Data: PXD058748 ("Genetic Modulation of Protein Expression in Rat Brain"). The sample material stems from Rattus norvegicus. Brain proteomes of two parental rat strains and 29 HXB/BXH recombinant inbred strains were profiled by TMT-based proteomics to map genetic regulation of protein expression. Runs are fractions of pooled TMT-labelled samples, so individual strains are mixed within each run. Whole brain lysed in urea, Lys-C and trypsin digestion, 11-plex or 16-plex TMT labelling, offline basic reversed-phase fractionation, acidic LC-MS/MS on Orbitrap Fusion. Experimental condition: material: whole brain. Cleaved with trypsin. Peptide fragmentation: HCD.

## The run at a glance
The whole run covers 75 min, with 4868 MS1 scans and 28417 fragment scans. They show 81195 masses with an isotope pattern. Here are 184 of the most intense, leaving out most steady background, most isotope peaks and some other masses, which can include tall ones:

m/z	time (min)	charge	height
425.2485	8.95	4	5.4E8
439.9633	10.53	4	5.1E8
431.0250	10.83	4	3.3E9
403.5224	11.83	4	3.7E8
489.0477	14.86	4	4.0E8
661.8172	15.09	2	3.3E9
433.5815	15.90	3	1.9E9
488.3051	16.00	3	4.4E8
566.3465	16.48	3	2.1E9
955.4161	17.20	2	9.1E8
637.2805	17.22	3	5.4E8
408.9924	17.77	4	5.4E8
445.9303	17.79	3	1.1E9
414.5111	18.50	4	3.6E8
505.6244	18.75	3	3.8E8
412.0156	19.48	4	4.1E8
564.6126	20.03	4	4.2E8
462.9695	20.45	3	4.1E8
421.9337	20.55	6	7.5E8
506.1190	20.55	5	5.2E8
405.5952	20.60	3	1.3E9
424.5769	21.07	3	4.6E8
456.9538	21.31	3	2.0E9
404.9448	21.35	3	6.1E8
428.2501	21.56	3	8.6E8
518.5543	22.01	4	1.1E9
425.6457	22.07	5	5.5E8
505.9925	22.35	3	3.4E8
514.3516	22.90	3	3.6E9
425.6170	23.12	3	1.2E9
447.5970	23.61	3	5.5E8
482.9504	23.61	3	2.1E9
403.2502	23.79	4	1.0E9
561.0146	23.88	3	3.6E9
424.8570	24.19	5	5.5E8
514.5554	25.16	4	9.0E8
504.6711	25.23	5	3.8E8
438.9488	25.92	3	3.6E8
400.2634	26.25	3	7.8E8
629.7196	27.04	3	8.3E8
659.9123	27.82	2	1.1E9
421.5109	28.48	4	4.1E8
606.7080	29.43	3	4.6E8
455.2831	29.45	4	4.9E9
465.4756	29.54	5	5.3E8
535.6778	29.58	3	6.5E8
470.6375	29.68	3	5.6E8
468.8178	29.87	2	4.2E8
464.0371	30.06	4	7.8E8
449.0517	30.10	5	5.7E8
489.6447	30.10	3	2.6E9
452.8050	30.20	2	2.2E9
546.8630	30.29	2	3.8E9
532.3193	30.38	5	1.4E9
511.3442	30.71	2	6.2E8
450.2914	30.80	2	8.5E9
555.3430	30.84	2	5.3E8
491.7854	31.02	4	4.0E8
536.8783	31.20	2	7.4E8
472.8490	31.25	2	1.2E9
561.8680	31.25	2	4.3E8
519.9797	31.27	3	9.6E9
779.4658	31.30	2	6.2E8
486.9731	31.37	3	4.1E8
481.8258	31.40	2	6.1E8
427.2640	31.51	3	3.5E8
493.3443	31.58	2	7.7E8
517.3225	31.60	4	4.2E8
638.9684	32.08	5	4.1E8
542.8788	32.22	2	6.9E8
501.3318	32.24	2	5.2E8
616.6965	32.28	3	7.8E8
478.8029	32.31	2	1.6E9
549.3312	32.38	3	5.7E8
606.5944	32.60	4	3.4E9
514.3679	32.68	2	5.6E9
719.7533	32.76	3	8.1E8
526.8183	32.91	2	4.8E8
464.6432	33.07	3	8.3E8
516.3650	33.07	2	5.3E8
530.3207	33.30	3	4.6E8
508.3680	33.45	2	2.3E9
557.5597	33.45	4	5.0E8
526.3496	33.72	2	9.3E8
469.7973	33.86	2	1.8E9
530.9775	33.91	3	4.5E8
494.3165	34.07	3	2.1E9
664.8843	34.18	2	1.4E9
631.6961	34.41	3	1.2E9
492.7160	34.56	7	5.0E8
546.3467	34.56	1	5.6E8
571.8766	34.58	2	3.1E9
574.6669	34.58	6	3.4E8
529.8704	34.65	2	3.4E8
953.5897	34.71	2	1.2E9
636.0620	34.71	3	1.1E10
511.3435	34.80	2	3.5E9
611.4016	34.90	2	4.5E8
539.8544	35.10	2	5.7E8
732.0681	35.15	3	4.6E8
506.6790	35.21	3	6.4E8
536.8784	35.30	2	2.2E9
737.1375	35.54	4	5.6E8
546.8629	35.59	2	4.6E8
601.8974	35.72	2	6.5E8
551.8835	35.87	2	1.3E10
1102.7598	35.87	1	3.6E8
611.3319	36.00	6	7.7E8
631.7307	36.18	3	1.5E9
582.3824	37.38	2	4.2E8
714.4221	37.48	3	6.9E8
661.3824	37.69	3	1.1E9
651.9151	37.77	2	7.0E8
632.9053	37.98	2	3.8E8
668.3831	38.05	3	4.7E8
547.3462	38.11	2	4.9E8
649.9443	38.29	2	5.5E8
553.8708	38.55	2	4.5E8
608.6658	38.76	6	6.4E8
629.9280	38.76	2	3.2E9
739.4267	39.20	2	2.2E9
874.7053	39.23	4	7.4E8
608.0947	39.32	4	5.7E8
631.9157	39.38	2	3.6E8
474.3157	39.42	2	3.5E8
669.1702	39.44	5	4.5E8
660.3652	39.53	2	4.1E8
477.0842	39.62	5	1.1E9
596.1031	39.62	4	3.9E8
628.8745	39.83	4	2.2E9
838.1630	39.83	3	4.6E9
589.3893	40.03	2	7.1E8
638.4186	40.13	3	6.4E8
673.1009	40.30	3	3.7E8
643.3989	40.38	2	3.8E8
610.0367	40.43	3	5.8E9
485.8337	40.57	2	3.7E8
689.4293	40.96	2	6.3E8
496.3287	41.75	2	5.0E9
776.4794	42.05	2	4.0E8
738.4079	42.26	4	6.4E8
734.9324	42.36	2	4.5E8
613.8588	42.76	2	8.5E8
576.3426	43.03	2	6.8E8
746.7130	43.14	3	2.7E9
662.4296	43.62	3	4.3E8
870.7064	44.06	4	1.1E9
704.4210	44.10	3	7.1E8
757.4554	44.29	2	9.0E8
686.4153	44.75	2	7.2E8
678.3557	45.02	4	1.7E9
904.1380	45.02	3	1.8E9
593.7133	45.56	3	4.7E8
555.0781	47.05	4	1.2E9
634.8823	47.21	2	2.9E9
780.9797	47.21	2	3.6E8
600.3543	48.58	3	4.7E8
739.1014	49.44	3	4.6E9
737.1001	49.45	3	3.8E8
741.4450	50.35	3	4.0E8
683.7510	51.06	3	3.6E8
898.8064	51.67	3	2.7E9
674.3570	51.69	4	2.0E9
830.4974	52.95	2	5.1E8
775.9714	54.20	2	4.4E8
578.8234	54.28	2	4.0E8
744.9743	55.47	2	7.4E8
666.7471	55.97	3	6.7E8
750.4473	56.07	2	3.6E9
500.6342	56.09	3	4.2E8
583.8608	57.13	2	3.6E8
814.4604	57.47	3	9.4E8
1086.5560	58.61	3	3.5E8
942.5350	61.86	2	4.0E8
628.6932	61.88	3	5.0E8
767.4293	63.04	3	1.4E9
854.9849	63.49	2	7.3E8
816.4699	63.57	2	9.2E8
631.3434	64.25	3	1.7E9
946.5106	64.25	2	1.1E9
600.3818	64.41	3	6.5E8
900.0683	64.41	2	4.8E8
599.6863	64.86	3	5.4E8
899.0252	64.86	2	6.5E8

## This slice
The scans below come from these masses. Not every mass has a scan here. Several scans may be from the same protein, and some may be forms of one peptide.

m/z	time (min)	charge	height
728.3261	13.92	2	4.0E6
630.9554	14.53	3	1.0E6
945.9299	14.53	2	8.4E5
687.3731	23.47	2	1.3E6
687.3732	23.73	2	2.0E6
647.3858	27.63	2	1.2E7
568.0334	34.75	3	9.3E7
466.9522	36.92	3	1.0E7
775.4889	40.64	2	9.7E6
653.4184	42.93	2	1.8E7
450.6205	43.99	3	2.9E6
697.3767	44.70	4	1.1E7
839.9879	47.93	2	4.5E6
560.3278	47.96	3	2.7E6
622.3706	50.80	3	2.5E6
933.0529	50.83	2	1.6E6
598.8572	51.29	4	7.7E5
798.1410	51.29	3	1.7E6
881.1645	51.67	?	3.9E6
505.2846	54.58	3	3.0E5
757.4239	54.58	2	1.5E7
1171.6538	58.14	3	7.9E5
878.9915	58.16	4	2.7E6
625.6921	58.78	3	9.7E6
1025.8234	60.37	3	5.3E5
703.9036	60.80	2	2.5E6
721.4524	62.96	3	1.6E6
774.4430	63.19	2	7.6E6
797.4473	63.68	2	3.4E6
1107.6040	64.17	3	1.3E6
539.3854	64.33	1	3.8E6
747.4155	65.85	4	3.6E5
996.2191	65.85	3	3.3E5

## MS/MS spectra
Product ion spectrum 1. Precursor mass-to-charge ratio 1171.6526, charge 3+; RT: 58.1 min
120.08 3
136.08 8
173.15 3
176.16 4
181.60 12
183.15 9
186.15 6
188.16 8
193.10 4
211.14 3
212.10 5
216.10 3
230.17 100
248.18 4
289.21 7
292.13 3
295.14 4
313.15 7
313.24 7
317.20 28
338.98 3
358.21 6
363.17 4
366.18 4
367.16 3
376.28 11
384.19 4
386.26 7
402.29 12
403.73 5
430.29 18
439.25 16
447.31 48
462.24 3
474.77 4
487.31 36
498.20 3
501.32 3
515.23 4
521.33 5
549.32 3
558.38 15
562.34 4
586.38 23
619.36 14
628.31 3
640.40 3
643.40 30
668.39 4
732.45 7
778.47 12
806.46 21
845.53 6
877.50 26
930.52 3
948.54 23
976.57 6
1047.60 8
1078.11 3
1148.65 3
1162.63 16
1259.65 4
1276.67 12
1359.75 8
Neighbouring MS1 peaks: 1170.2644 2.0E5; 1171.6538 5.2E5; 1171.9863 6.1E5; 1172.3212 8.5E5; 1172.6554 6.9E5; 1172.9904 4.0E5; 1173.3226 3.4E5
Best hit: [+229.1629]-SLGVGYAAVDNPIFYK[+229.1629]PNTAMLLGDAK[+229.1629] [confident, 99%]
From: proton-translocating NAD(P)(+) transhydrogenase (Nnt, A0A8I6A0P0)
Ions assigned:
* 120.08 = immonium F
* 136.08 = immonium Y
* 183.15 = PI-CO internal
* 211.14 = PI internal
* 212.10 = NP internal
* 216.10 = NT internal
* 230.17 = intact tag
* 289.21 = a1
* 292.13 = GYA internal
* 295.14 = PNT-H2O internal
* 313.15 = PNT internal
* 317.20 = b1
* 358.21 = y5-NH3 2+
* 363.17 = GYAA internal
* 376.28 = y1
* 384.19 = PNTA internal
* 402.29 = a2
* 430.29 = b2
* 447.31 = y2
* 487.31 = b3
* 515.23 = PNTAM internal
* 521.33 = YK[+229.1629] internal
* 558.38 = a4
* 562.34 = y3
* 586.38 = b4
* 619.36 = y4
* 628.31 = PNTAML internal
* 643.40 = b5
* 668.39 = FYK[+229.1629] internal
* 732.45 = y5
* 778.47 = a6
* 806.46 = b6
* 845.53 = y6
* 877.50 = b7
* 930.52 = b8-H2O
* 948.54 = b8
* 976.57 = y7
* 1047.60 = b9
* 1148.65 = y9
* 1162.63 = b10
* 1259.65 = b11-NH3
* 1276.67 = b11
* 1359.75 = y11

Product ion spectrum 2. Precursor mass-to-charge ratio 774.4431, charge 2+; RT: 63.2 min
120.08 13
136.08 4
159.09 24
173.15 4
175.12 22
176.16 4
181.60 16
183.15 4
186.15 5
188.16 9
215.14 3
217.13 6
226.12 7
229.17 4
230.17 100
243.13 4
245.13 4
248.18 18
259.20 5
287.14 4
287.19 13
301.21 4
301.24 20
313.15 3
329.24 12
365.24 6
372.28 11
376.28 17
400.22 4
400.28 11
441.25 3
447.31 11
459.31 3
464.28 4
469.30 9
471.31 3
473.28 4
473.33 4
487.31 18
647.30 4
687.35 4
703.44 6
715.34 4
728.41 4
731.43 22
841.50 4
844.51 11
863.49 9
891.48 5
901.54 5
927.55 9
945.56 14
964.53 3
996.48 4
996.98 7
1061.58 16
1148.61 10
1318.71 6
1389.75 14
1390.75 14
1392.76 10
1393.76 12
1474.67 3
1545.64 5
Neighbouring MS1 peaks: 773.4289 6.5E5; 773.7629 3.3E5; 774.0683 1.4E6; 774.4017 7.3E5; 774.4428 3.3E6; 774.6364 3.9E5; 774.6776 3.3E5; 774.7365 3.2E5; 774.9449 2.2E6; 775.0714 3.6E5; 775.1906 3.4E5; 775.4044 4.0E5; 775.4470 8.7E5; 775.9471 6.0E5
Best hit: [+229.1629]-GLSPFLTWLER [confident, 99%]
From: Spectrin repeat containing nuclear envelope protein 1 (Syne1, A0ABK0LEP2)
Ions assigned:
* 120.08 = immonium F
* 159.09 = immonium W
* 175.12 = y1
* 230.17 = intact tag
* 259.20 = a1
* 287.14 = y2-NH3
* 287.19 = b1
* 372.28 = a2
* 400.22 = y3-NH3
* 400.28 = b2
* 459.31 = a3
* 469.30 = b3-H2O
* 487.31 = b3
* 687.35 = y5-NH3
* 703.44 = a5
* 731.43 = b5
* 844.51 = b6
* 927.55 = b7-H2O
* 945.56 = b7
* 964.53 = y7
* 1061.58 = y8
* 1148.61 = y9

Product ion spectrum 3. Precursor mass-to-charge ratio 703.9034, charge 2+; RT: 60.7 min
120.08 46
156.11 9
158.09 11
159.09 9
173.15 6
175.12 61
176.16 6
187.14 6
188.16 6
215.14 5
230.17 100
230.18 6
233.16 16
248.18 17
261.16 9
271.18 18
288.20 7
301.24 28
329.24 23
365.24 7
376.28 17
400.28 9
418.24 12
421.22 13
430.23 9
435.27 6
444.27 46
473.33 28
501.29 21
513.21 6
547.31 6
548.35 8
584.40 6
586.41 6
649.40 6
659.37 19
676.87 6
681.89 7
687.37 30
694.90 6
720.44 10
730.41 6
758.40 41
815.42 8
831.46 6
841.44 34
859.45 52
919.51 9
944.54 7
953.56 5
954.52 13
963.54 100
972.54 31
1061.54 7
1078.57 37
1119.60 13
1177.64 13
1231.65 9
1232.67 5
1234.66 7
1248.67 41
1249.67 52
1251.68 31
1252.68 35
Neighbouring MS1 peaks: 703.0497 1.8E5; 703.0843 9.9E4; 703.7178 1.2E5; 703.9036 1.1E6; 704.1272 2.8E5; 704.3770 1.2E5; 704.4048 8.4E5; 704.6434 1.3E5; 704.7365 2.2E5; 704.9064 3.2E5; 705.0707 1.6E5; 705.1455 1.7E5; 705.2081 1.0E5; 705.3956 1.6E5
Best hit: [+229.1629]-VDGWATLFLR [confident, 99%]
From: Integrin alpha 3 variant B (Itga3, I4DUB5)
Ions assigned:
* 120.08 = immonium F
* 158.09 = y1-NH3
* 159.09 = immonium W
* 175.12 = y1
* 187.14 = TL-CO internal
* 215.14 = TL internal
* 230.17 = intact tag
* 233.16 = LF-CO internal
* 261.16 = LF internal
* 271.18 = y2-NH3
* 288.20 = y2
* 301.24 = a1
* 329.24 = b1
* 418.24 = y3-NH3
* 435.27 = y3
* 444.27 = b2
* 501.29 = b3
* 548.35 = y4
* 649.40 = y5
* 659.37 = a4
* 687.37 = b4
* 694.90 = p-H2O 2+
* 720.44 = y6
* 730.41 = a5
* 758.40 = b5
* 831.46 = a6
* 841.44 = b6-H2O
* 859.45 = b6
* 944.54 = a7
* 954.52 = b7-H2O
* 963.54 = y8
* 972.54 = b7
* 1061.54 = y9-NH3
* 1078.57 = y9
* 1119.60 = b8

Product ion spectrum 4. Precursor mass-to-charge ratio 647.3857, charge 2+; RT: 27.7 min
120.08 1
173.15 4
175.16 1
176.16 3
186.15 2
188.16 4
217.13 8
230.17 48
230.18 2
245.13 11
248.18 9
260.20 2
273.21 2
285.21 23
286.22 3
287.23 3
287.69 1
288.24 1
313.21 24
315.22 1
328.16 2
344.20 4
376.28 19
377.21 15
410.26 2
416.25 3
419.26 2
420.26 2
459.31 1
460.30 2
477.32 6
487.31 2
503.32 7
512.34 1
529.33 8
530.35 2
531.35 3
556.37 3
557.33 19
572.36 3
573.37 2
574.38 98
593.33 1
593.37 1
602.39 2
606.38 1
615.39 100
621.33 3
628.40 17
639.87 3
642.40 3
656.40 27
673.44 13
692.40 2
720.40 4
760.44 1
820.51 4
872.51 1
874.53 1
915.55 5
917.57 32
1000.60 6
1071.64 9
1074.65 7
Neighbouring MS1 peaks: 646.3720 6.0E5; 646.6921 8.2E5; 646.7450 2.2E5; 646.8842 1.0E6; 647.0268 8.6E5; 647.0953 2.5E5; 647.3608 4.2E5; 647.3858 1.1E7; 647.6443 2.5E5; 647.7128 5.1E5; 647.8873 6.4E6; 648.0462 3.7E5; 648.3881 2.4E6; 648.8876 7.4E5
Best hit: [+229.1629]-M[+15.9949]PFVPTK[+229.1629] [confident, 99%]
From: Aminomethyltransferase (Amt, Q5XI85)
Ions assigned:
* 120.08 = immonium F
* 230.17 = intact tag
* 344.20 = PFV internal
* 376.28 = y1
* 377.21 = b1
* 410.26 = b2-CH4SO
* 459.31 = y2-H2O
* 460.30 = y2-NH3
* 477.32 = y2
* 556.37 = y3-H2O
* 557.33 = b3-CH4SO
* 574.38 = y3
* 593.33 = a3
* 615.39 = p-CH4SO 2+
* 621.33 = b3
* 656.40 = b4-CH4SO
* 673.44 = y4
* 692.40 = a4
* 720.40 = b4
* 820.51 = y5
* 917.57 = y6

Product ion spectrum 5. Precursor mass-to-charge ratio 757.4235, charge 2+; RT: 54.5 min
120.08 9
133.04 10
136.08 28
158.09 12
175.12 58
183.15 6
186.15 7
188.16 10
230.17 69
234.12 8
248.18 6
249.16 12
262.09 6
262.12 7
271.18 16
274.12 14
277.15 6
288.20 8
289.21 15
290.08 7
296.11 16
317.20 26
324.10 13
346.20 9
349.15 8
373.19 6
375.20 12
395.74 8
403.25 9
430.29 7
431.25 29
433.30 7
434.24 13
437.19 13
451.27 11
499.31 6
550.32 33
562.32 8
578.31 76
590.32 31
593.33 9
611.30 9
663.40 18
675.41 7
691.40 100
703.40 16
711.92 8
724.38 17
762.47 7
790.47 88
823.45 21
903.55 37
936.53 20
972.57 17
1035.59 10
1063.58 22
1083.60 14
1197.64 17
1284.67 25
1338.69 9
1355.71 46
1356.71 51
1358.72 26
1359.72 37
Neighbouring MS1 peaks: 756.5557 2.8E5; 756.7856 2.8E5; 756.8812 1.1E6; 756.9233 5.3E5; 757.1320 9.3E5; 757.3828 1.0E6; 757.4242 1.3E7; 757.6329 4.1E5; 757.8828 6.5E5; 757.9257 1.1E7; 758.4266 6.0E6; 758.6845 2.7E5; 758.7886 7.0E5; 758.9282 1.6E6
Best hit: [+229.1629]-SNFLVLC[+57.0215]YLR [confident, 99%]
From: Prolyl endopeptidase (Prep, O70196)
Ions assigned:
* 120.08 = immonium F
* 133.04 = immonium C(cam)
* 136.08 = immonium Y
* 158.09 = y1-NH3
* 175.12 = y1
* 230.17 = intact tag
* 234.12 = NF-CO internal
* 249.16 = YL-CO internal
* 262.12 = NF internal
* 271.18 = y2-NH3
* 274.12 = LC[+57.0215] internal
* 277.15 = YL internal
* 288.20 = y2
* 289.21 = a1
* 296.11 = C[+57.0215]Y-CO internal
* 317.20 = b1
* 324.10 = C[+57.0215]Y internal
* 373.19 = VLC[+57.0215] internal
* 375.20 = NFL internal
* 403.25 = a2
* 431.25 = b2
* 434.24 = y3-NH3
* 437.19 = LC[+57.0215]Y internal
* 451.27 = y3
* 550.32 = a3
* 578.31 = b3
* 611.30 = y4
* 663.40 = a4
* 691.40 = b4
* 724.38 = y5
* 762.47 = a5
* 790.47 = b5
* 823.45 = y6
* 903.55 = b6
* 936.53 = y7
* 1035.59 = a7
* 1063.58 = b7
* 1083.60 = y8
* 1197.64 = y9

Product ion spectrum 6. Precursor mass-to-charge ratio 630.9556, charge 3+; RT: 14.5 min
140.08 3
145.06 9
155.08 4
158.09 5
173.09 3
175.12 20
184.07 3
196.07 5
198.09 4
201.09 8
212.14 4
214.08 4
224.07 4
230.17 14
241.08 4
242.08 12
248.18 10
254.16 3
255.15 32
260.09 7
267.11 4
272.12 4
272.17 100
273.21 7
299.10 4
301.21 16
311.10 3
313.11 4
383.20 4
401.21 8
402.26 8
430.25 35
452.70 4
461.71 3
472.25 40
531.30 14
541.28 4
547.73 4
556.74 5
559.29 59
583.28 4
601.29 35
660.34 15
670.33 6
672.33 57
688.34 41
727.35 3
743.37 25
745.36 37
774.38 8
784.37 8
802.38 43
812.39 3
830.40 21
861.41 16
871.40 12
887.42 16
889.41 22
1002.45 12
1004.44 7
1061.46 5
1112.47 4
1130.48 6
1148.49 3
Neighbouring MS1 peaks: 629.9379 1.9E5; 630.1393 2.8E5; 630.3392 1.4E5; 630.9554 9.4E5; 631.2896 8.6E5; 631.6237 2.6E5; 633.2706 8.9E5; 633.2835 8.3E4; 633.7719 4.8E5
Best hit: [+229.1629]-AEEEGGSDGSAAEAEPR [confident, 99%]
From: Eukaryotic translation initiation factor 3 subunit B (Eif3b, Q4G061)
Ions assigned:
* 145.06 = GS internal
* 158.09 = y1-NH3
* 173.09 = AE-CO internal
* 175.12 = y1
* 201.09 = AE internal
* 230.17 = intact tag
* 242.08 = GSD-H2O internal
* 254.16 = y2-H2O
* 255.15 = y2-NH3
* 260.09 = GSD internal
* 272.12 = AAE internal
* 272.17 = y2
* 273.21 = a1
* 301.21 = b1
* 383.20 = y3-H2O
* 401.21 = y3
* 402.26 = a2
* 430.25 = b2
* 472.25 = y4
* 531.30 = a3
* 541.28 = b3-H2O
* 559.29 = b3
* 583.28 = y5-H2O
* 601.29 = y5
* 660.34 = a4
* 670.33 = b4-H2O
* 672.33 = y6
* 688.34 = b4
* 727.35 = b5-H2O
* 743.37 = y7
* 745.36 = b5
* 774.38 = a6
* 784.37 = b6-H2O
* 802.38 = b6
* 812.39 = y8-H2O
* 830.40 = y8
* 861.41 = a7
* 871.40 = b7-H2O
* 887.42 = y9
* 889.41 = b7
* 1002.45 = y10
* 1004.44 = b8
* 1061.46 = b9
* 1130.48 = b10-H2O
* 1148.49 = b10

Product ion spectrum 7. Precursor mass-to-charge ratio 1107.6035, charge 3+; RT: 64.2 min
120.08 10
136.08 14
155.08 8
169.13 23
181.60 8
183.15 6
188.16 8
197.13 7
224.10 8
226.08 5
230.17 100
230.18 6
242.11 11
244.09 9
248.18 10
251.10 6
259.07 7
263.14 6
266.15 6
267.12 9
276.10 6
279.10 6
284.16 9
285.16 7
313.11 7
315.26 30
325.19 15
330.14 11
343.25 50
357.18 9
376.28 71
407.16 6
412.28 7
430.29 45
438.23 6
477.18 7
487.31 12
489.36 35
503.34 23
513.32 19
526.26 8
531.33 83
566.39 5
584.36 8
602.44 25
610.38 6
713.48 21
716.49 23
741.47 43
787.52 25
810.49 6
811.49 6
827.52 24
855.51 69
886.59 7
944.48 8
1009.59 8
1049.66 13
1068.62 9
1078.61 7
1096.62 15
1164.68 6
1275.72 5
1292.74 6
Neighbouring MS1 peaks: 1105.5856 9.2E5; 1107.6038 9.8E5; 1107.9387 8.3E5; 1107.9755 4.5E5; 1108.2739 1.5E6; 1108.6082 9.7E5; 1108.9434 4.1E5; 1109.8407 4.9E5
Best hit: [+229.1629]-ISTPLNPGSPVSNQM[+15.9949]FIQDYVANLLK[+229.1629] [confident, 99%]
From: Exportin-1 (Xpo1, Q80U96)
Ions assigned:
* 120.08 = immonium F
* 136.08 = immonium Y
* 155.08 = PG internal
* 169.13 = PV-CO internal
* 197.13 = PV internal
* 224.10 = PGS-H2O internal
* 230.17 = intact tag
* 242.11 = PGS internal
* 244.09 = QD internal
* 251.10 = DY-CO internal
* 263.14 = YV internal
* 266.15 = SPV-H2O internal
* 276.10 = QM[+15.9949] internal
* 279.10 = DY internal
* 284.16 = SPV internal
* 285.16 = VAN internal
* 315.26 = a1
* 325.19 = PLN internal
* 330.14 = SNQ internal
* 343.25 = b1
* 357.18 = IQD internal
* 376.28 = y1
* 407.16 = QDY internal
* 412.28 = b2-H2O
* 430.29 = b2
* 438.23 = PGSPV internal
* 477.18 = SNQM[+15.9949] internal
* 489.36 = y2
* 503.34 = a3
* 513.32 = b3-H2O
* 526.26 = PVSNQ internal
* 531.33 = b3
* 602.44 = y3
* 610.38 = b4-H2O
* 713.48 = a5
* 716.49 = y4
* 741.47 = b5
* 787.52 = y5
* 827.52 = a6
* 855.51 = b6
* 886.59 = y6
* 1009.59 = b8
* 1049.66 = y7
* 1068.62 = a9
* 1078.61 = b9-H2O
* 1096.62 = b9
* 1164.68 = y8
* 1275.72 = b11-NH3
* 1292.74 = b11

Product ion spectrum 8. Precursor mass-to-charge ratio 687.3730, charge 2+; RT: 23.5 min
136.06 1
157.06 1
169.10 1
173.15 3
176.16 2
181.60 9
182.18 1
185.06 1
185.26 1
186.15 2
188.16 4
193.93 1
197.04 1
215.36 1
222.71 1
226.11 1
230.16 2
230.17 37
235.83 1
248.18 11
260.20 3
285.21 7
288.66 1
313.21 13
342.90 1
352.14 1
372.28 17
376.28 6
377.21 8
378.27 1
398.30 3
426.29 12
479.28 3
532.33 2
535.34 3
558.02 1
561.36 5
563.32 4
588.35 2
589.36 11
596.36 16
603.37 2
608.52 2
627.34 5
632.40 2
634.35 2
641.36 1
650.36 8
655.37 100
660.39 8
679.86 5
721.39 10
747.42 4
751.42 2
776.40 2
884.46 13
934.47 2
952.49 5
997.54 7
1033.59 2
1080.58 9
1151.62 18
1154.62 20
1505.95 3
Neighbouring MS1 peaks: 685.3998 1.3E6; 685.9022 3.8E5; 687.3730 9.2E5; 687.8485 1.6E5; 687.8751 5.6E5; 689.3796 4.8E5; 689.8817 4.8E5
Best hit: [+229.1629]-M[+15.9949]IYEESK[+229.1629] [probable, 90%]
From: Cyclic AMP-responsive element-binding protein 5 (Creb5, A0ABK0LPZ0)
Ions assigned:
* 230.17 = intact tag
* 376.28 = y1
* 377.21 = b1
* 426.29 = b2-CH4SO
* 589.36 = b3-CH4SO
* 655.37 = p-CH4SO 2+
* 721.39 = y4
* 884.46 = y5
* 934.47 = b6-CH4SO
* 997.54 = y6

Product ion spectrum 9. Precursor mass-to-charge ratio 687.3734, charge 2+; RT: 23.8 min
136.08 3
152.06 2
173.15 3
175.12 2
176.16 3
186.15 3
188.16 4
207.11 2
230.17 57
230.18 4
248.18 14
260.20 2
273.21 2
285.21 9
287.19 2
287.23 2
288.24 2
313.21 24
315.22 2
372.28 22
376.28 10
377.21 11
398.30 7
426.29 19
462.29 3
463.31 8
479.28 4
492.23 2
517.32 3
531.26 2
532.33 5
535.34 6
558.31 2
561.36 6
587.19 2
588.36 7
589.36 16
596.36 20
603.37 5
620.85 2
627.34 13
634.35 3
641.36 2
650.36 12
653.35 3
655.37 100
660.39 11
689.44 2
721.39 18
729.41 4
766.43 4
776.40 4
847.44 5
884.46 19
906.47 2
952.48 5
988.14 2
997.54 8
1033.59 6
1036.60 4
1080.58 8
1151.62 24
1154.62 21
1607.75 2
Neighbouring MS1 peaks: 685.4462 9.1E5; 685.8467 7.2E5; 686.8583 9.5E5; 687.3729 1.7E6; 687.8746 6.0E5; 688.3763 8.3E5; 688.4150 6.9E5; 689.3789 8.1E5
The same precursor as scan 8 and at about the same time. Recurring here: that scan's b1, y1, y4, y5 and y6.
Best hit: [+229.1629]-M[+15.9949]IYEESK[+229.1629] [probable, 90%]
From: Cyclic AMP-responsive element-binding protein 5 (Creb5, A0ABK0LPZ0)
Ions assigned:
* 136.08 = immonium Y
* 230.17 = intact tag
* 376.28 = y1
* 377.21 = b1
* 426.29 = b2-CH4SO
* 462.29 = a2
* 463.31 = y2
* 589.36 = b3-CH4SO
* 653.35 = b3
* 655.37 = p-CH4SO 2+
* 721.39 = y4
* 847.44 = b5-CH4SO
* 884.46 = y5
* 997.54 = y6

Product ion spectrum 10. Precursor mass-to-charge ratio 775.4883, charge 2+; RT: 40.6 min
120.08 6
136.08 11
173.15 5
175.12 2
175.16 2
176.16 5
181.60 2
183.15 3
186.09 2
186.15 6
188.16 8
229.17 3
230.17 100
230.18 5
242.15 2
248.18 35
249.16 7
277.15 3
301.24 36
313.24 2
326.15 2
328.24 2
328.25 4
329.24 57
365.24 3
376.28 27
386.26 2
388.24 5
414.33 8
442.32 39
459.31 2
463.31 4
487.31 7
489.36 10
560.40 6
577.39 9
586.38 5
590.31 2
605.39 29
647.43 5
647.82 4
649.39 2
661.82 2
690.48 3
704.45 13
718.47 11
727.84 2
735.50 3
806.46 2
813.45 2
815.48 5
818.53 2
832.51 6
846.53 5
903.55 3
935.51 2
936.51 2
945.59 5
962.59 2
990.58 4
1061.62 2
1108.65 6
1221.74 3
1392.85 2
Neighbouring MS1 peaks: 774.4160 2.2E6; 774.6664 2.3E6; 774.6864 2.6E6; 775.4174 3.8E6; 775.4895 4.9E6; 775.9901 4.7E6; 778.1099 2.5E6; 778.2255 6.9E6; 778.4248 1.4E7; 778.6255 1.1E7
Best hit: [+229.1629]-VIYLQGSALK[+229.1629] [confident, 99%]
From: Potassium channel subfamily T member 1 (Kcnt1, Q9Z258) (or a close relative)
Ions assigned:
* 136.08 = immonium Y
* 186.09 = QG internal
* 230.17 = intact tag
* 242.15 = LQ internal
* 249.16 = IY-CO internal
* 277.15 = IY internal
* 301.24 = a1
* 329.24 = b1
* 376.28 = y1
* 414.33 = a2
* 442.32 = b2
* 489.36 = y2
* 560.40 = y3
* 577.39 = a3
* 605.39 = b3
* 647.43 = y4
* 690.48 = a4
* 704.45 = y5
* 718.47 = b4
* 815.48 = y6-NH3
* 818.53 = a5
* 832.51 = y6
* 846.53 = b5
* 903.55 = b6
* 945.59 = y7
* 962.59 = a7
* 990.58 = b7
* 1061.62 = b8
* 1108.65 = y8
* 1221.74 = y9

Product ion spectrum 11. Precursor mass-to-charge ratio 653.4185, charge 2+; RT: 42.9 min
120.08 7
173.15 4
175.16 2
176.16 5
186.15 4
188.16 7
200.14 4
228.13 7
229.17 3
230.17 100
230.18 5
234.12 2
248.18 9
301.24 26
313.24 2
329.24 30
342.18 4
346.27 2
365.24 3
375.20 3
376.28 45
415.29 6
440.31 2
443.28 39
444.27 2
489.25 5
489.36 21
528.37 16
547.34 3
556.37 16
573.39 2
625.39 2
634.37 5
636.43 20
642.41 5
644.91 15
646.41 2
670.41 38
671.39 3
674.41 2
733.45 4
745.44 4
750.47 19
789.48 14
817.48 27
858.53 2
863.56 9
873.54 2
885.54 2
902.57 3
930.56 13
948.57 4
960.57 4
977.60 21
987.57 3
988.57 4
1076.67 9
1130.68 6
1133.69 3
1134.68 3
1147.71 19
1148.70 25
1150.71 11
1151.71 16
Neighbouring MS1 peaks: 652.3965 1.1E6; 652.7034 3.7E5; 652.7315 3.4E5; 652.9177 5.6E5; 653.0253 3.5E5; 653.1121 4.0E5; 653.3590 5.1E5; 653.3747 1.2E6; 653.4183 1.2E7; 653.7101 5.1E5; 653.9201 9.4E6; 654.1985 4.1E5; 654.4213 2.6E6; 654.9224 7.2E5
Best hit: [+229.1629]-VNLNFIK[+229.1629] [confident, 99%]
From: Transient receptor potential cation channel subfamily V member 2 (Trpv2, Q9WUD2)
Ions assigned:
* 120.08 = immonium F
* 200.14 = NL-CO internal
* 228.13 = NL internal
* 230.17 = intact tag
* 301.24 = a1
* 329.24 = b1
* 342.18 = NLN internal
* 375.20 = LNF internal
* 376.28 = y1
* 415.29 = a2
* 443.28 = b2
* 489.25 = NLNF internal
* 489.36 = y2
* 528.37 = a3
* 556.37 = b3
* 636.43 = y3
* 642.41 = a4
* 644.91 = p-NH3 2+
* 670.41 = b4
* 733.45 = y4-NH3
* 750.47 = y4
* 789.48 = a5
* 817.48 = b5
* 863.56 = y5
* 902.57 = a6
* 930.56 = b6
* 960.57 = y6-NH3
* 977.60 = y6

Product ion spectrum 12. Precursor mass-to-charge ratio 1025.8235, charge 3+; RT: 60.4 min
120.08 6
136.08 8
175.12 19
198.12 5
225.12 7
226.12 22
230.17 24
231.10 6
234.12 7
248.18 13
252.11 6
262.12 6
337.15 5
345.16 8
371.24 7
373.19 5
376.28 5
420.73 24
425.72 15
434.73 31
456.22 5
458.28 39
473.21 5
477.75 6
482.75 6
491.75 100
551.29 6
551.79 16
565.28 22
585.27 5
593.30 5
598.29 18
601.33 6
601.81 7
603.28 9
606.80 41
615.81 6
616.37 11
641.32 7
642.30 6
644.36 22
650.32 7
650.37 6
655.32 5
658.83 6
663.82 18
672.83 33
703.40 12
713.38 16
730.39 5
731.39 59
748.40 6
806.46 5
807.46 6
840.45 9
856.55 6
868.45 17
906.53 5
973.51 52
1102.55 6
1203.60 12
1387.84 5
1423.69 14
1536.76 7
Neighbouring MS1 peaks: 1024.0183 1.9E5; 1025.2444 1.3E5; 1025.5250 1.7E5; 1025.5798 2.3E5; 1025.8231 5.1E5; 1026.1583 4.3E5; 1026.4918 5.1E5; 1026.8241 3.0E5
Best hit: [+229.1629]-LDWSHNFTNM[+15.9949]LGYTEPQFTELMR [possible, 50%] / [+229.1629]-LDWSHNFTNMLGYTEPQFTELM[+15.9949]R [possible, 40%]
The fragments leave the site open.
From: a variant or close relative of Citrate synthase, mitochondrial (Cs, Q8VHF5)
Ions assigned (top candidate):
* 120.08 = immonium F
* 136.08 = immonium Y
* 175.12 = y1
* 198.12 = PQ-CO internal
* 226.12 = PQ internal
* 230.17 = intact tag
* 231.10 = TE internal
* 234.12 = NF-CO internal
* 252.11 = HN internal
* 262.12 = NF internal
* 373.19 = PQF internal
* 425.72 = b5-H2O 2+
* 434.73 = b5 2+
* 458.28 = b2
* 482.75 = b6-H2O 2+
* 491.75 = b6 2+
* 565.28 = b7 2+
* 603.28 = PQFTE internal
* 606.80 = b8-H2O 2+
* 615.81 = b8 2+
* 616.37 = a3
* 644.36 = b3
* 663.82 = b9-H2O 2+
* 672.83 = b9 2+
* 703.40 = a4
* 713.38 = b4-H2O
* 731.39 = b4
* 840.45 = a5
* 868.45 = b5

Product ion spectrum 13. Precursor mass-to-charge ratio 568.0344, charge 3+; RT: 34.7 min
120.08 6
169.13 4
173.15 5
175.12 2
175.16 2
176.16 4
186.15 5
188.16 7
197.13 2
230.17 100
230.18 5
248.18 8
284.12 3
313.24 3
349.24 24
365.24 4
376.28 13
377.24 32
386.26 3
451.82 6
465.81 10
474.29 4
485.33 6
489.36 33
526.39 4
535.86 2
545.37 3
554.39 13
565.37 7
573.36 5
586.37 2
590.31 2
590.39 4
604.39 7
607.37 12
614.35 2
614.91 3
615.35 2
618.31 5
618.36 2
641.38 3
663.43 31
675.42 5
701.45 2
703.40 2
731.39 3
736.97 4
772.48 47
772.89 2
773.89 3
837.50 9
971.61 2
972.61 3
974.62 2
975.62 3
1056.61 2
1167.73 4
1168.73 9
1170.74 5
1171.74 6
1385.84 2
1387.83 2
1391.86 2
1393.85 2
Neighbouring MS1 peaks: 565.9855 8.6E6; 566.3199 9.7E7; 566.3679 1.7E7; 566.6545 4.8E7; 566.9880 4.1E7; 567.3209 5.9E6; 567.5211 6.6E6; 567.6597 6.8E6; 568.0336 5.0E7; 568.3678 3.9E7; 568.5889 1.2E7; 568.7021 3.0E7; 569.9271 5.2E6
Best hit: [+229.1629]-FPVK[+229.1629]PADLK[+229.1629] [confident, 99%]
From: Cullin-4B (Cul4b, A6JMK5)
Ions assigned:
* 120.08 = immonium F
* 169.13 = PV-CO internal
* 197.13 = PV internal
* 230.17 = intact tag
* 284.12 = PAD internal
* 349.24 = a1
* 376.28 = y1
* 377.24 = b1
* 465.81 = b4 2+
* 474.29 = b2
* 489.36 = y2
* 545.37 = a3
* 554.39 = PVK[+229.1629] internal
* 565.37 = y6 2+
* 573.36 = b3
* 586.37 = y3-H2O
* 604.39 = y3
* 607.37 = b7 2+
* 614.91 = y7 2+
* 641.38 = K[+229.1629]PAD internal
* 663.43 = y8 2+
* 675.42 = y4
* 772.48 = y5
* 837.50 = PVK[+229.1629]PAD internal

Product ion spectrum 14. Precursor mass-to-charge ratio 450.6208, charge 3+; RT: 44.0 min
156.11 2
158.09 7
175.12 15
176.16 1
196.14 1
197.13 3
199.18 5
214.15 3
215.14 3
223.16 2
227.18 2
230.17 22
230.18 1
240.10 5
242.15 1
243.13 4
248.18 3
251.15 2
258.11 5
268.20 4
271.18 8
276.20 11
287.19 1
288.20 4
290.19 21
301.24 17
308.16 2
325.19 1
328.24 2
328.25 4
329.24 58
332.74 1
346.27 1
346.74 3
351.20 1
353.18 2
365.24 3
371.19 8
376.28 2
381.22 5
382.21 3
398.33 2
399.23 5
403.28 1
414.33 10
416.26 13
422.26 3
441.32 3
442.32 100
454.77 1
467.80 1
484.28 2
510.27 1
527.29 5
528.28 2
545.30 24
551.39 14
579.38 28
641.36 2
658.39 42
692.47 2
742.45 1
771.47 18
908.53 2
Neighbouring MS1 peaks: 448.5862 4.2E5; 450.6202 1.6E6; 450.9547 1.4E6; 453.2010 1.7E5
Best hit: [+229.1629]-VLHLLEQIR [confident, 99%]
From: Adenomatous polyposis coli protein (Apc, P70478)
Ions assigned:
* 158.09 = y1-NH3
* 175.12 = y1
* 199.18 = LL-CO internal
* 214.15 = QI-CO internal
* 215.14 = LE-CO internal
* 223.16 = LH-CO internal
* 227.18 = LL internal
* 230.17 = intact tag
* 240.10 = EQ-H2O internal
* 242.15 = QI internal
* 243.13 = LE internal
* 251.15 = LH internal
* 258.11 = EQ internal
* 271.18 = y2-NH3
* 288.20 = y2
* 290.19 = b3 2+
* 301.24 = a1
* 329.24 = b1
* 346.74 = b4 2+
* 353.18 = LEQ-H2O internal
* 371.19 = LEQ internal
* 399.23 = y3-NH3
* 403.28 = b5 2+
* 414.33 = a2
* 416.26 = y3
* 442.32 = b2
* 454.77 = y7 2+
* 467.80 = b6 2+
* 484.28 = LLEQ internal
* 527.29 = y4-H2O
* 528.28 = y4-NH3
* 545.30 = y4
* 551.39 = a3
* 579.38 = b3
* 641.36 = y5-NH3
* 658.39 = y5
* 692.47 = b4
* 771.47 = y6
* 908.53 = y7

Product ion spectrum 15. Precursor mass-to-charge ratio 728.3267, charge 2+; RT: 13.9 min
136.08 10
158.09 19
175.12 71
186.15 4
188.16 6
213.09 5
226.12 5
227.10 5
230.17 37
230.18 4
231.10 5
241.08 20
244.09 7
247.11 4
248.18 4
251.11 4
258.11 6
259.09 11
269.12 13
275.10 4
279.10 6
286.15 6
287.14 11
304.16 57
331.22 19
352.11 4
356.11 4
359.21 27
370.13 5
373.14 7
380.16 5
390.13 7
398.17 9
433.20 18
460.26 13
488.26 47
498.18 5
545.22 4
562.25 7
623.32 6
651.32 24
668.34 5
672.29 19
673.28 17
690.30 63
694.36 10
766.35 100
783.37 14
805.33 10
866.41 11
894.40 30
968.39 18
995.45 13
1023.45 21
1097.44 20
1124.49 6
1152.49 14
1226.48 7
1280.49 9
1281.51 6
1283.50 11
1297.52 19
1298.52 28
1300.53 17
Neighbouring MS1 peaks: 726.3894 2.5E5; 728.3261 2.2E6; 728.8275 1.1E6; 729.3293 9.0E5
Best hit: [+229.1629]-EEYDQEEER [confident, 99%]
From: Cilia- and flagella-associated protein 36 (Cfap36, Q4V8E4)
Ions assigned:
* 136.08 = immonium Y
* 158.09 = y1-NH3
* 175.12 = y1
* 230.17 = intact tag
* 231.10 = EE-CO internal
* 241.08 = EE-H2O internal
* 244.09 = DQ internal
* 258.11 = QE internal
* 259.09 = EE internal
* 279.10 = YD internal
* 286.15 = y2-H2O
* 287.14 = y2-NH3
* 304.16 = y2
* 331.22 = a1
* 359.21 = b1
* 373.14 = DQE internal
* 433.20 = y3
* 460.26 = a2
* 488.26 = b2
* 545.22 = y4-NH3
* 562.25 = y4
* 623.32 = a3
* 651.32 = b3
* 672.29 = y5-H2O
* 673.28 = y5-NH3
* 690.30 = y5
* 766.35 = b4
* 805.33 = y6
* 866.41 = a5
* 894.40 = b5
* 968.39 = y7
* 995.45 = a6
* 1023.45 = b6
* 1097.44 = y8
* 1124.49 = a7
* 1152.49 = b7

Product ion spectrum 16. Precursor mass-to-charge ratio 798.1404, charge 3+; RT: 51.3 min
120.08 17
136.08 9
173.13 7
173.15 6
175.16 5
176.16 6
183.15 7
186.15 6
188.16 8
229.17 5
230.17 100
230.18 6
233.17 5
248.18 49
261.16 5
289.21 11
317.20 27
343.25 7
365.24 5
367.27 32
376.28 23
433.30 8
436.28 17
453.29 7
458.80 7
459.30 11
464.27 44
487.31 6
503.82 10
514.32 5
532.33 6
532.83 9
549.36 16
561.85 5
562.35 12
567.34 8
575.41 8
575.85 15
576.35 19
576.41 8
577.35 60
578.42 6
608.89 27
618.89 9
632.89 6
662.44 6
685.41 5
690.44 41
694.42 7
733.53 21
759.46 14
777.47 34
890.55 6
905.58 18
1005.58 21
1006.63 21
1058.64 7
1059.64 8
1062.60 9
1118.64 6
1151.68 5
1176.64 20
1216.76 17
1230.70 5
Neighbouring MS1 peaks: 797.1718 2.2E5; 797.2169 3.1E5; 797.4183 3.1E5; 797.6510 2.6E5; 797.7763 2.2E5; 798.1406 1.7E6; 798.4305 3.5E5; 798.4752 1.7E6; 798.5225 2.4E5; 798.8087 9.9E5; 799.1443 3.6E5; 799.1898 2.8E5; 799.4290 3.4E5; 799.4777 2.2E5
Best hit: [+229.1629]-SFLLSLDGNPLTGDK[+229.1629]K[+229.1629] [confident, 99%]
From: Sodium channel protein type 3 subunit alpha (Scn3a, P08104)
Ions assigned:
* 120.08 = immonium F
* 230.17 = intact tag
* 233.17 = FL-CO internal
* 261.16 = FL internal
* 289.21 = a1
* 317.20 = b1
* 367.27 = y2 2+
* 376.28 = y1
* 436.28 = a2
* 453.29 = y4 2+
* 464.27 = b2
* 503.82 = y5 2+
* 549.36 = a3
* 577.35 = b3
* 608.89 = y7 2+
* 662.44 = a4
* 685.41 = y9-H2O 2+
* 690.44 = b4
* 694.42 = y9 2+
* 733.53 = y2
* 759.46 = b5-H2O
* 777.47 = b5
* 890.55 = b6
* 905.58 = y4
* 1005.58 = b7
* 1006.63 = y5
* 1062.60 = b8
* 1176.64 = b9
* 1216.76 = y7

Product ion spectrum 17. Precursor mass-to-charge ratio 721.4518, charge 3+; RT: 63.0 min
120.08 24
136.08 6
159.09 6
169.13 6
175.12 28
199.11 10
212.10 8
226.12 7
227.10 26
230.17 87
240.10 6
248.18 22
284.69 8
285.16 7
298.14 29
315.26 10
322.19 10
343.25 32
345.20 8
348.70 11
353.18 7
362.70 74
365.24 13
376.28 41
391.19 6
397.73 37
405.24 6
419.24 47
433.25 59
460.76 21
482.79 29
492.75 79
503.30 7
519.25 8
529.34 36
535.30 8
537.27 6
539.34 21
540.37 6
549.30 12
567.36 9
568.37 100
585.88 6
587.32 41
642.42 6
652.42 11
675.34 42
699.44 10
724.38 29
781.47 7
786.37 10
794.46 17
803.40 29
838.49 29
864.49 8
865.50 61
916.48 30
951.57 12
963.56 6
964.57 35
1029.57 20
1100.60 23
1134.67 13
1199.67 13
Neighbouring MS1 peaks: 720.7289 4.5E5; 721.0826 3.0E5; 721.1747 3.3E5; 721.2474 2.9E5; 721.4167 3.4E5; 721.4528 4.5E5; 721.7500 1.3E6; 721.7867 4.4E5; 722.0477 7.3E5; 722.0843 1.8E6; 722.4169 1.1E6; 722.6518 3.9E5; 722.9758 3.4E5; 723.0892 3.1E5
Best hit: [+229.1629]-ILK[+229.1629]EDILNFLEK[+229.1629] [likely, 65%] / another sequence or form [unlikely, 35%]
From: Dihydrolipoamide acetyltransferase component of pyruvate dehydrogenase complex (Dbt, F7EMY8), if the peptide is right
Ions assigned:
* 120.08 = immonium F
* 230.17 = intact tag
* 315.26 = a1
* 343.25 = b1
* 376.28 = y1
* 529.34 = b5 2+
* 585.88 = b6 2+
* 642.42 = b7 2+
* 699.44 = b8 2+
Likely co-fragmented peptide: [+229.1629]-LPQPEAVVALLQGVQTDR (3+), giving y1 175.12, y3 391.19, y4 519.25, b3 568.37, y6 675.34, b5 794.46, y7 803.40, b6 865.50, y8 916.48, b7 964.57, y9 1029.57, y10 1100.60, b9 1134.67, y11 1199.67

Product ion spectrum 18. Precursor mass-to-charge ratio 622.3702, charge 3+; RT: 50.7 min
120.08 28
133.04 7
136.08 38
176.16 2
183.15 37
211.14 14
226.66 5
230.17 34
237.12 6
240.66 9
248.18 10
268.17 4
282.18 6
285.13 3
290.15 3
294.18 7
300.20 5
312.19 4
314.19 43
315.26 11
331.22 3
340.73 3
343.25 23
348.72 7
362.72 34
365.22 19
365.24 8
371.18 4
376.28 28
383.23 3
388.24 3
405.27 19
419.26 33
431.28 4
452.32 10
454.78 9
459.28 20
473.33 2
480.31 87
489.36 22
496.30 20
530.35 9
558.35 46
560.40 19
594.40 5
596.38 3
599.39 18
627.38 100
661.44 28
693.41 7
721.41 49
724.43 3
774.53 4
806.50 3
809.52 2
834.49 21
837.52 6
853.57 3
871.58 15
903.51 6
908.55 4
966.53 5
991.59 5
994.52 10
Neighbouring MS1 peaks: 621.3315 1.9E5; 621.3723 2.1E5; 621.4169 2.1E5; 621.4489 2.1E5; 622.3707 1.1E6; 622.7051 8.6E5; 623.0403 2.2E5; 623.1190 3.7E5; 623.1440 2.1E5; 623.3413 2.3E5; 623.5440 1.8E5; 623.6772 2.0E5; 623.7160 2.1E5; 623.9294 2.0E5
Best hit: [+229.1629]-TGAVYLC[+57.0215]PLTALK[+229.1629] [confident, 99%]
From: Integrin alpha 3 variant B (Itga3, I4DUB5)
Ions assigned:
* 133.04 = immonium C(cam)
* 136.08 = immonium Y
* 230.17 = intact tag
* 294.18 = PLT-H2O internal
* 312.19 = PLT internal
* 331.22 = b1
* 371.18 = LC[+57.0215]P internal
* 376.28 = y1
* 383.23 = PLTA internal
* 388.24 = b2
* 431.28 = a3
* 459.28 = b3
* 489.36 = y2
* 530.35 = a4
* 558.35 = b4
* 560.40 = y3
* 661.44 = y4
* 693.41 = a5
* 721.41 = b5
* 774.53 = y5
* 806.50 = a6
* 834.49 = b6
* 853.57 = y6-H2O
* 871.58 = y6
* 966.53 = a7
* 994.52 = b7

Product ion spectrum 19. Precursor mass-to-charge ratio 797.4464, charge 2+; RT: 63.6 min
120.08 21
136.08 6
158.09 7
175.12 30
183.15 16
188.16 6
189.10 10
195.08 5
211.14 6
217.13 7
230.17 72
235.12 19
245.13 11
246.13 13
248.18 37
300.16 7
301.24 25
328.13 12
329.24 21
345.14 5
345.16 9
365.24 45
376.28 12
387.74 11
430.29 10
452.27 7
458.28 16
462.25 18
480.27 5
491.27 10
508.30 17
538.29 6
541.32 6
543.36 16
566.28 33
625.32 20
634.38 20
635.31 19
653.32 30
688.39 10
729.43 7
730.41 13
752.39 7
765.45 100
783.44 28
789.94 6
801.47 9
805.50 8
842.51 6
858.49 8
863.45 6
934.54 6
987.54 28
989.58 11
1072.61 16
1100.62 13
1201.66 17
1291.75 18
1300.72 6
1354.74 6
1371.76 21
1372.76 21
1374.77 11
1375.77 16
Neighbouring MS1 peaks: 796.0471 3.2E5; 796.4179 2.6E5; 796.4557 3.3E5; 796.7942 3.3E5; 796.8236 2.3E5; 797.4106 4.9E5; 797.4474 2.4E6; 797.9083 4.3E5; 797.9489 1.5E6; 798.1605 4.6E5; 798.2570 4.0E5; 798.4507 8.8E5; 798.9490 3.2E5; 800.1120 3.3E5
Best hit: [+229.1629]-VEM[+15.9949]FLGELLAAR [confident, 99%]
From: Spectrin repeat containing nuclear envelope protein 1 (Syne1, A0ABK0LEP2)
Ions assigned:
* 120.08 = immonium F
* 158.09 = y1-NH3
* 175.12 = y1
* 230.17 = intact tag
* 301.24 = a1
* 329.24 = b1
* 430.29 = a2
* 458.28 = b2
* 541.32 = b3-CH4SO
* 543.36 = y5
* 688.39 = b4-CH4SO
* 729.43 = y7
* 752.39 = b4
* 765.45 = p-CH4SO 2+
* 801.47 = b5-CH4SO
* 842.51 = y8
* 858.49 = b6-CH4SO
* 987.54 = b7-CH4SO
* 989.58 = y9
* 1072.61 = y10-CH4SO
* 1100.62 = b8-CH4SO
* 1201.66 = y11-CH4SO

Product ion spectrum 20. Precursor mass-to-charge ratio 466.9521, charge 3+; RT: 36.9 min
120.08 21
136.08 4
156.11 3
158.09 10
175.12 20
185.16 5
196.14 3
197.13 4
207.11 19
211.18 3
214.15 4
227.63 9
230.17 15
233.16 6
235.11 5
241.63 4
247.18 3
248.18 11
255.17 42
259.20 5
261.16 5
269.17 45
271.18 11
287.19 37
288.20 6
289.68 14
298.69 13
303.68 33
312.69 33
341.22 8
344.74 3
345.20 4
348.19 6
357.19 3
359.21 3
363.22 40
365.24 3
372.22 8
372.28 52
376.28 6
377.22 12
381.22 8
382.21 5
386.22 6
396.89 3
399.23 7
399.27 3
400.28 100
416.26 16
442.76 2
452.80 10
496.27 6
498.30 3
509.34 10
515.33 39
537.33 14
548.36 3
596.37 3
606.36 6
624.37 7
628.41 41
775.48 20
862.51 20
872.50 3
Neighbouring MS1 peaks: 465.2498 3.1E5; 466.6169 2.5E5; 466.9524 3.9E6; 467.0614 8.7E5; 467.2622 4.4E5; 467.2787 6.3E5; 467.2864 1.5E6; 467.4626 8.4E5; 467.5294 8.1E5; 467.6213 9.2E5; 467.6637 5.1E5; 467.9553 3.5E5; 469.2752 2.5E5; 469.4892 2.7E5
Best hit: [+229.1629]-GLHSFLVQIR [confident, 99%]
From: Peroxisomal acyl-coenzyme A oxidase 3 (Acox3, Q63448)
Ions assigned:
* 120.08 = immonium F
* 158.09 = y1-NH3
* 175.12 = y1
* 207.11 = SF-CO internal
* 230.17 = intact tag
* 233.16 = FL-CO internal
* 235.11 = SF internal
* 259.20 = a1
* 261.16 = FL internal
* 269.17 = b3 2+
* 271.18 = y2-NH3
* 287.19 = b1
* 288.20 = y2
* 303.68 = b4-H2O 2+
* 312.69 = b4 2+
* 341.22 = LVQ internal
* 348.19 = SFL internal
* 372.28 = a2
* 377.22 = b5-H2O 2+
* 386.22 = b5 2+
* 399.23 = y3-NH3
* 400.28 = b2
* 416.26 = y3
* 442.76 = b6 2+
* 498.30 = y4-NH3
* 509.34 = a3
* 515.33 = y4
* 537.33 = b3
* 596.37 = a4
* 606.36 = b4-H2O
* 624.37 = b4
* 628.41 = y5
* 775.48 = y6
* 862.51 = y7

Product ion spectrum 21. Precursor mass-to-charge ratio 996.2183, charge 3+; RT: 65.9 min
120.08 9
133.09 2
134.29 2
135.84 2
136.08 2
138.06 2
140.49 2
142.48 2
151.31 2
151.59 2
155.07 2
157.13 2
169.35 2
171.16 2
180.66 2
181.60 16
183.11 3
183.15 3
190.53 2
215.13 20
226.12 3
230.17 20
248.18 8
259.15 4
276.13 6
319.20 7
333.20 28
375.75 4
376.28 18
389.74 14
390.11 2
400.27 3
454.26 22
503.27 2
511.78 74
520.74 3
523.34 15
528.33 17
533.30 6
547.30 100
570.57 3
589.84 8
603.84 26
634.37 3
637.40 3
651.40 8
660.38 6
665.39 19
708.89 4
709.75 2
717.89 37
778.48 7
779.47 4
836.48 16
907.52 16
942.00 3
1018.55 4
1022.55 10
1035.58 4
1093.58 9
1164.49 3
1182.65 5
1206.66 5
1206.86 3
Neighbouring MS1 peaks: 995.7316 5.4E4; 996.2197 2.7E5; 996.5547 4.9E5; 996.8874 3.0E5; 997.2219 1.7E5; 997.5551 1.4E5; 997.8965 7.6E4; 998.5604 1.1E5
Best hit: [+229.1629]-LGQHIEDALLDVASLFQAGQQFK[+229.1629] [confident, 99%]
From: Palmitoyl thioesterase CPT1C (Cpt1c, F1LN46)
Ions assigned:
* 120.08 = immonium F
* 230.17 = intact tag
* 276.13 = FQ internal
* 333.20 = b4 2+
* 376.28 = y1
* 389.74 = b5 2+
* 400.27 = b2
* 454.26 = b6 2+
* 503.27 = b7-NH3 2+
* 511.78 = b7 2+
* 523.34 = y2
* 528.33 = b3
* 547.30 = b8 2+
* 603.84 = b9 2+
* 634.37 = y3-NH3
* 637.40 = a4
* 651.40 = y3
* 660.38 = b10 2+
* 665.39 = b4
* 708.89 = b11-H2O 2+
* 717.89 = b11 2+
* 778.48 = b5
* 836.48 = y5
* 907.52 = b6
* 1018.55 = y7-NH3
* 1022.55 = b7
* 1035.58 = y7
* 1093.58 = b8
* 1182.65 = y8
* 1206.66 = b9

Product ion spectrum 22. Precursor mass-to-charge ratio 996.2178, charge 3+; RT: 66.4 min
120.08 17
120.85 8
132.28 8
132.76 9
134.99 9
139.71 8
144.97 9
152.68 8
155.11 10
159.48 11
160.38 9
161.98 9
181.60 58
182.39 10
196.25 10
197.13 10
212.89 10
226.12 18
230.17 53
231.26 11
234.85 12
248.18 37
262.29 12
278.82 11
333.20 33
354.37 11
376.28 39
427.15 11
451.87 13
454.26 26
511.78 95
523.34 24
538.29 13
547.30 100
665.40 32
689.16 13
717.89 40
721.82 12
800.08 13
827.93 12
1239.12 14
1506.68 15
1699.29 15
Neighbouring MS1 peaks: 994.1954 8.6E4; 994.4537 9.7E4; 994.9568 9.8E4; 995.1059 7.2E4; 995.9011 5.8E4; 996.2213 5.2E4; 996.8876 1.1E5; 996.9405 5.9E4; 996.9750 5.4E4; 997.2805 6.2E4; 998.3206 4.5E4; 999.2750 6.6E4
Same precursor as scan 21 and at about the same time. The peaks in common include scan 21's b4, b4 2+, b6 2+, b7 2+, b8 2+, b11 2+, y1 and y2.
Best hit: [+229.1629]-LGQHIEDALLDVASLFQAGQQFK[+229.1629] [probable, 90%]
From: Palmitoyl thioesterase CPT1C (Cpt1c, F1LN46)
Ions assigned:
* 120.08 = immonium F
* 230.17 = intact tag
* 333.20 = b4 2+
* 376.28 = y1
* 454.26 = b6 2+
* 511.78 = b7 2+
* 523.34 = y2
* 538.29 = b8-H2O 2+
* 547.30 = b8 2+
* 665.40 = b4
* 717.89 = b11 2+

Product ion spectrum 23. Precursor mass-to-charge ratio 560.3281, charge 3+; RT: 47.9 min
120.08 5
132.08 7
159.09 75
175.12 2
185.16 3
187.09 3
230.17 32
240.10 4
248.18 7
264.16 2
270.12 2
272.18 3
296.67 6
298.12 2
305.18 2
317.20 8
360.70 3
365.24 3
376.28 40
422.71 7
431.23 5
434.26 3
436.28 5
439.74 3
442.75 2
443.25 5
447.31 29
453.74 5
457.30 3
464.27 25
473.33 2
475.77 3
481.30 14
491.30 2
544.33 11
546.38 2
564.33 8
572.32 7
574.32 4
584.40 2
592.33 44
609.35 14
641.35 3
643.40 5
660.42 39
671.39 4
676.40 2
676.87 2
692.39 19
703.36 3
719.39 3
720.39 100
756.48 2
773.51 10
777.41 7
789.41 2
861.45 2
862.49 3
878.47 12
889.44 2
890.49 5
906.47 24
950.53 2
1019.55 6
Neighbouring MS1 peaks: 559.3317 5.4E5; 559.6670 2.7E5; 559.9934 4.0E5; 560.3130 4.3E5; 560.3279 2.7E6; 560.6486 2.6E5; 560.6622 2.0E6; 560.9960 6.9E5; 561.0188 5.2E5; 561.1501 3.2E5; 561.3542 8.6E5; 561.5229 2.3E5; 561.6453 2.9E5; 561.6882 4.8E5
Best hit: [+229.1629]-SFQQWLVNAK[+229.1629] [probable, 95%]
From: Spectrin repeat containing nuclear envelope protein 1 (Syne1, A0ABK0LEP2)
Ions assigned:
* 120.08 = immonium F
* 159.09 = immonium W
* 230.17 = intact tag
* 317.20 = b1
* 376.28 = y1
* 436.28 = a2
* 447.31 = y2
* 464.27 = b2
* 544.33 = y7 2+
* 564.33 = a3
* 574.32 = b3-H2O
* 592.33 = b3
* 643.40 = y4-NH3
* 660.42 = y4
* 692.39 = a4
* 703.36 = b4-NH3
* 720.39 = b4
* 756.48 = y5-NH3
* 773.51 = y5
* 878.47 = a5
* 889.44 = b5-NH3
* 906.47 = b5
* 1019.55 = b6

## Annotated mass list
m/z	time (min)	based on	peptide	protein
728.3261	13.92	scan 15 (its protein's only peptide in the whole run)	[+229.1629]-EEYDQEEER	Cfap36 (rests on one peptide)
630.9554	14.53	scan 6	[+229.1629]-AEEEGGSDGSAAEAEPR	Eif3b
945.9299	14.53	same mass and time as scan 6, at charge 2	[+229.1629]-AEEEGGSDGSAAEAEPR	Eif3b
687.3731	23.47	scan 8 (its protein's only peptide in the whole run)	[+229.1629]-M[+15.9949]IYEESK[+229.1629]	Creb5 (rests on one peptide)
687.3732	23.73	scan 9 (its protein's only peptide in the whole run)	[+229.1629]-M[+15.9949]IYEESK[+229.1629]	Creb5 (rests on one peptide)
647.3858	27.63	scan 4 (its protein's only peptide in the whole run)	[+229.1629]-M[+15.9949]PFVPTK[+229.1629]	Amt (rests on one peptide)
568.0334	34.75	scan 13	[+229.1629]-FPVK[+229.1629]PADLK[+229.1629]	Cul4b
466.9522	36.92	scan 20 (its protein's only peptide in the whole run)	[+229.1629]-GLHSFLVQIR	Acox3 (rests on one peptide)
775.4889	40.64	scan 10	[+229.1629]-VIYLQGSALK[+229.1629]	Kcnt1 (or a close relative)
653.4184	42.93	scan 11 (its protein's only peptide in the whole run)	[+229.1629]-VNLNFIK[+229.1629]	Trpv2 (rests on one peptide)
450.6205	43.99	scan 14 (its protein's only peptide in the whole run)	[+229.1629]-VLHLLEQIR	Apc (rests on one peptide)
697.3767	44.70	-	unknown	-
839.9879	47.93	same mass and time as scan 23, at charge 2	[+229.1629]-SFQQWLVNAK[+229.1629]	Syne1
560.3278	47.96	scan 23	[+229.1629]-SFQQWLVNAK[+229.1629]	Syne1
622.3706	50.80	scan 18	[+229.1629]-TGAVYLC[+57.0215]PLTALK[+229.1629]	Itga3
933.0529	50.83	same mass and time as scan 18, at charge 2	[+229.1629]-TGAVYLC[+57.0215]PLTALK[+229.1629]	Itga3
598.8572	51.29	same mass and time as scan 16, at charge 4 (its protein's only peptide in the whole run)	[+229.1629]-SFLLSLDGNPLTGDK[+229.1629]K[+229.1629]	Scn3a (rests on one peptide)
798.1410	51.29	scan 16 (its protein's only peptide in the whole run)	[+229.1629]-SFLLSLDGNPLTGDK[+229.1629]K[+229.1629]	Scn3a (rests on one peptide)
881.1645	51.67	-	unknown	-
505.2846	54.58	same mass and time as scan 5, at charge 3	[+229.1629]-SNFLVLC[+57.0215]YLR	Prep
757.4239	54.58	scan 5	[+229.1629]-SNFLVLC[+57.0215]YLR	Prep
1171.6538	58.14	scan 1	[+229.1629]-SLGVGYAAVDNPIFYK[+229.1629]PNTAMLLGDAK[+229.1629]	Nnt
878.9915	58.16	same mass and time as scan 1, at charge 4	[+229.1629]-SLGVGYAAVDNPIFYK[+229.1629]PNTAMLLGDAK[+229.1629]	Nnt
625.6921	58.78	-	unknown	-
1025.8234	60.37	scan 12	[+229.1629]-LDWSHNFTNM[+15.9949]LGYTEPQFTELMR (site uncertain)	a variant or close relative of Cs
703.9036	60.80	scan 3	[+229.1629]-VDGWATLFLR	Itga3
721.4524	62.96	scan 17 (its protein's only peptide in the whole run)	[+229.1629]-ILK[+229.1629]EDILNFLEK[+229.1629] (uncertain)	Dbt, if the peptide is right (rests on one peptide)
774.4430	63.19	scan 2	[+229.1629]-GLSPFLTWLER	Syne1
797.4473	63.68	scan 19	[+229.1629]-VEM[+15.9949]FLGELLAAR	Syne1
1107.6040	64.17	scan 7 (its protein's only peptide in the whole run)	[+229.1629]-ISTPLNPGSPVSNQM[+15.9949]FIQDYVANLLK[+229.1629]	Xpo1 (rests on one peptide)
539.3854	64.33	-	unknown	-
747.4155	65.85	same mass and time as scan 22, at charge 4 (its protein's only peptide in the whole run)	[+229.1629]-LGQHIEDALLDVASLFQAGQQFK[+229.1629]	Cpt1c (rests on one peptide)
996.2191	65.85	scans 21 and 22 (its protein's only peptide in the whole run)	[+229.1629]-LGQHIEDALLDVASLFQAGQQFK[+229.1629]	Cpt1c (rests on one peptide)

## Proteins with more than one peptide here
- Scans 2, 19 and 23: 3 peptides of Spectrin repeat containing nuclear envelope protein 1 (Syne1, A0ABK0LEP2). These scans cover residues 1651-1661, 2548-2559 and 3063-3072 of its 8820 residues.
- Scans 3 and 18: 2 peptides of Integrin alpha 3 variant B (Itga3, I4DUB5). These scans cover residues 88-100 and 951-960 of its 1067 residues.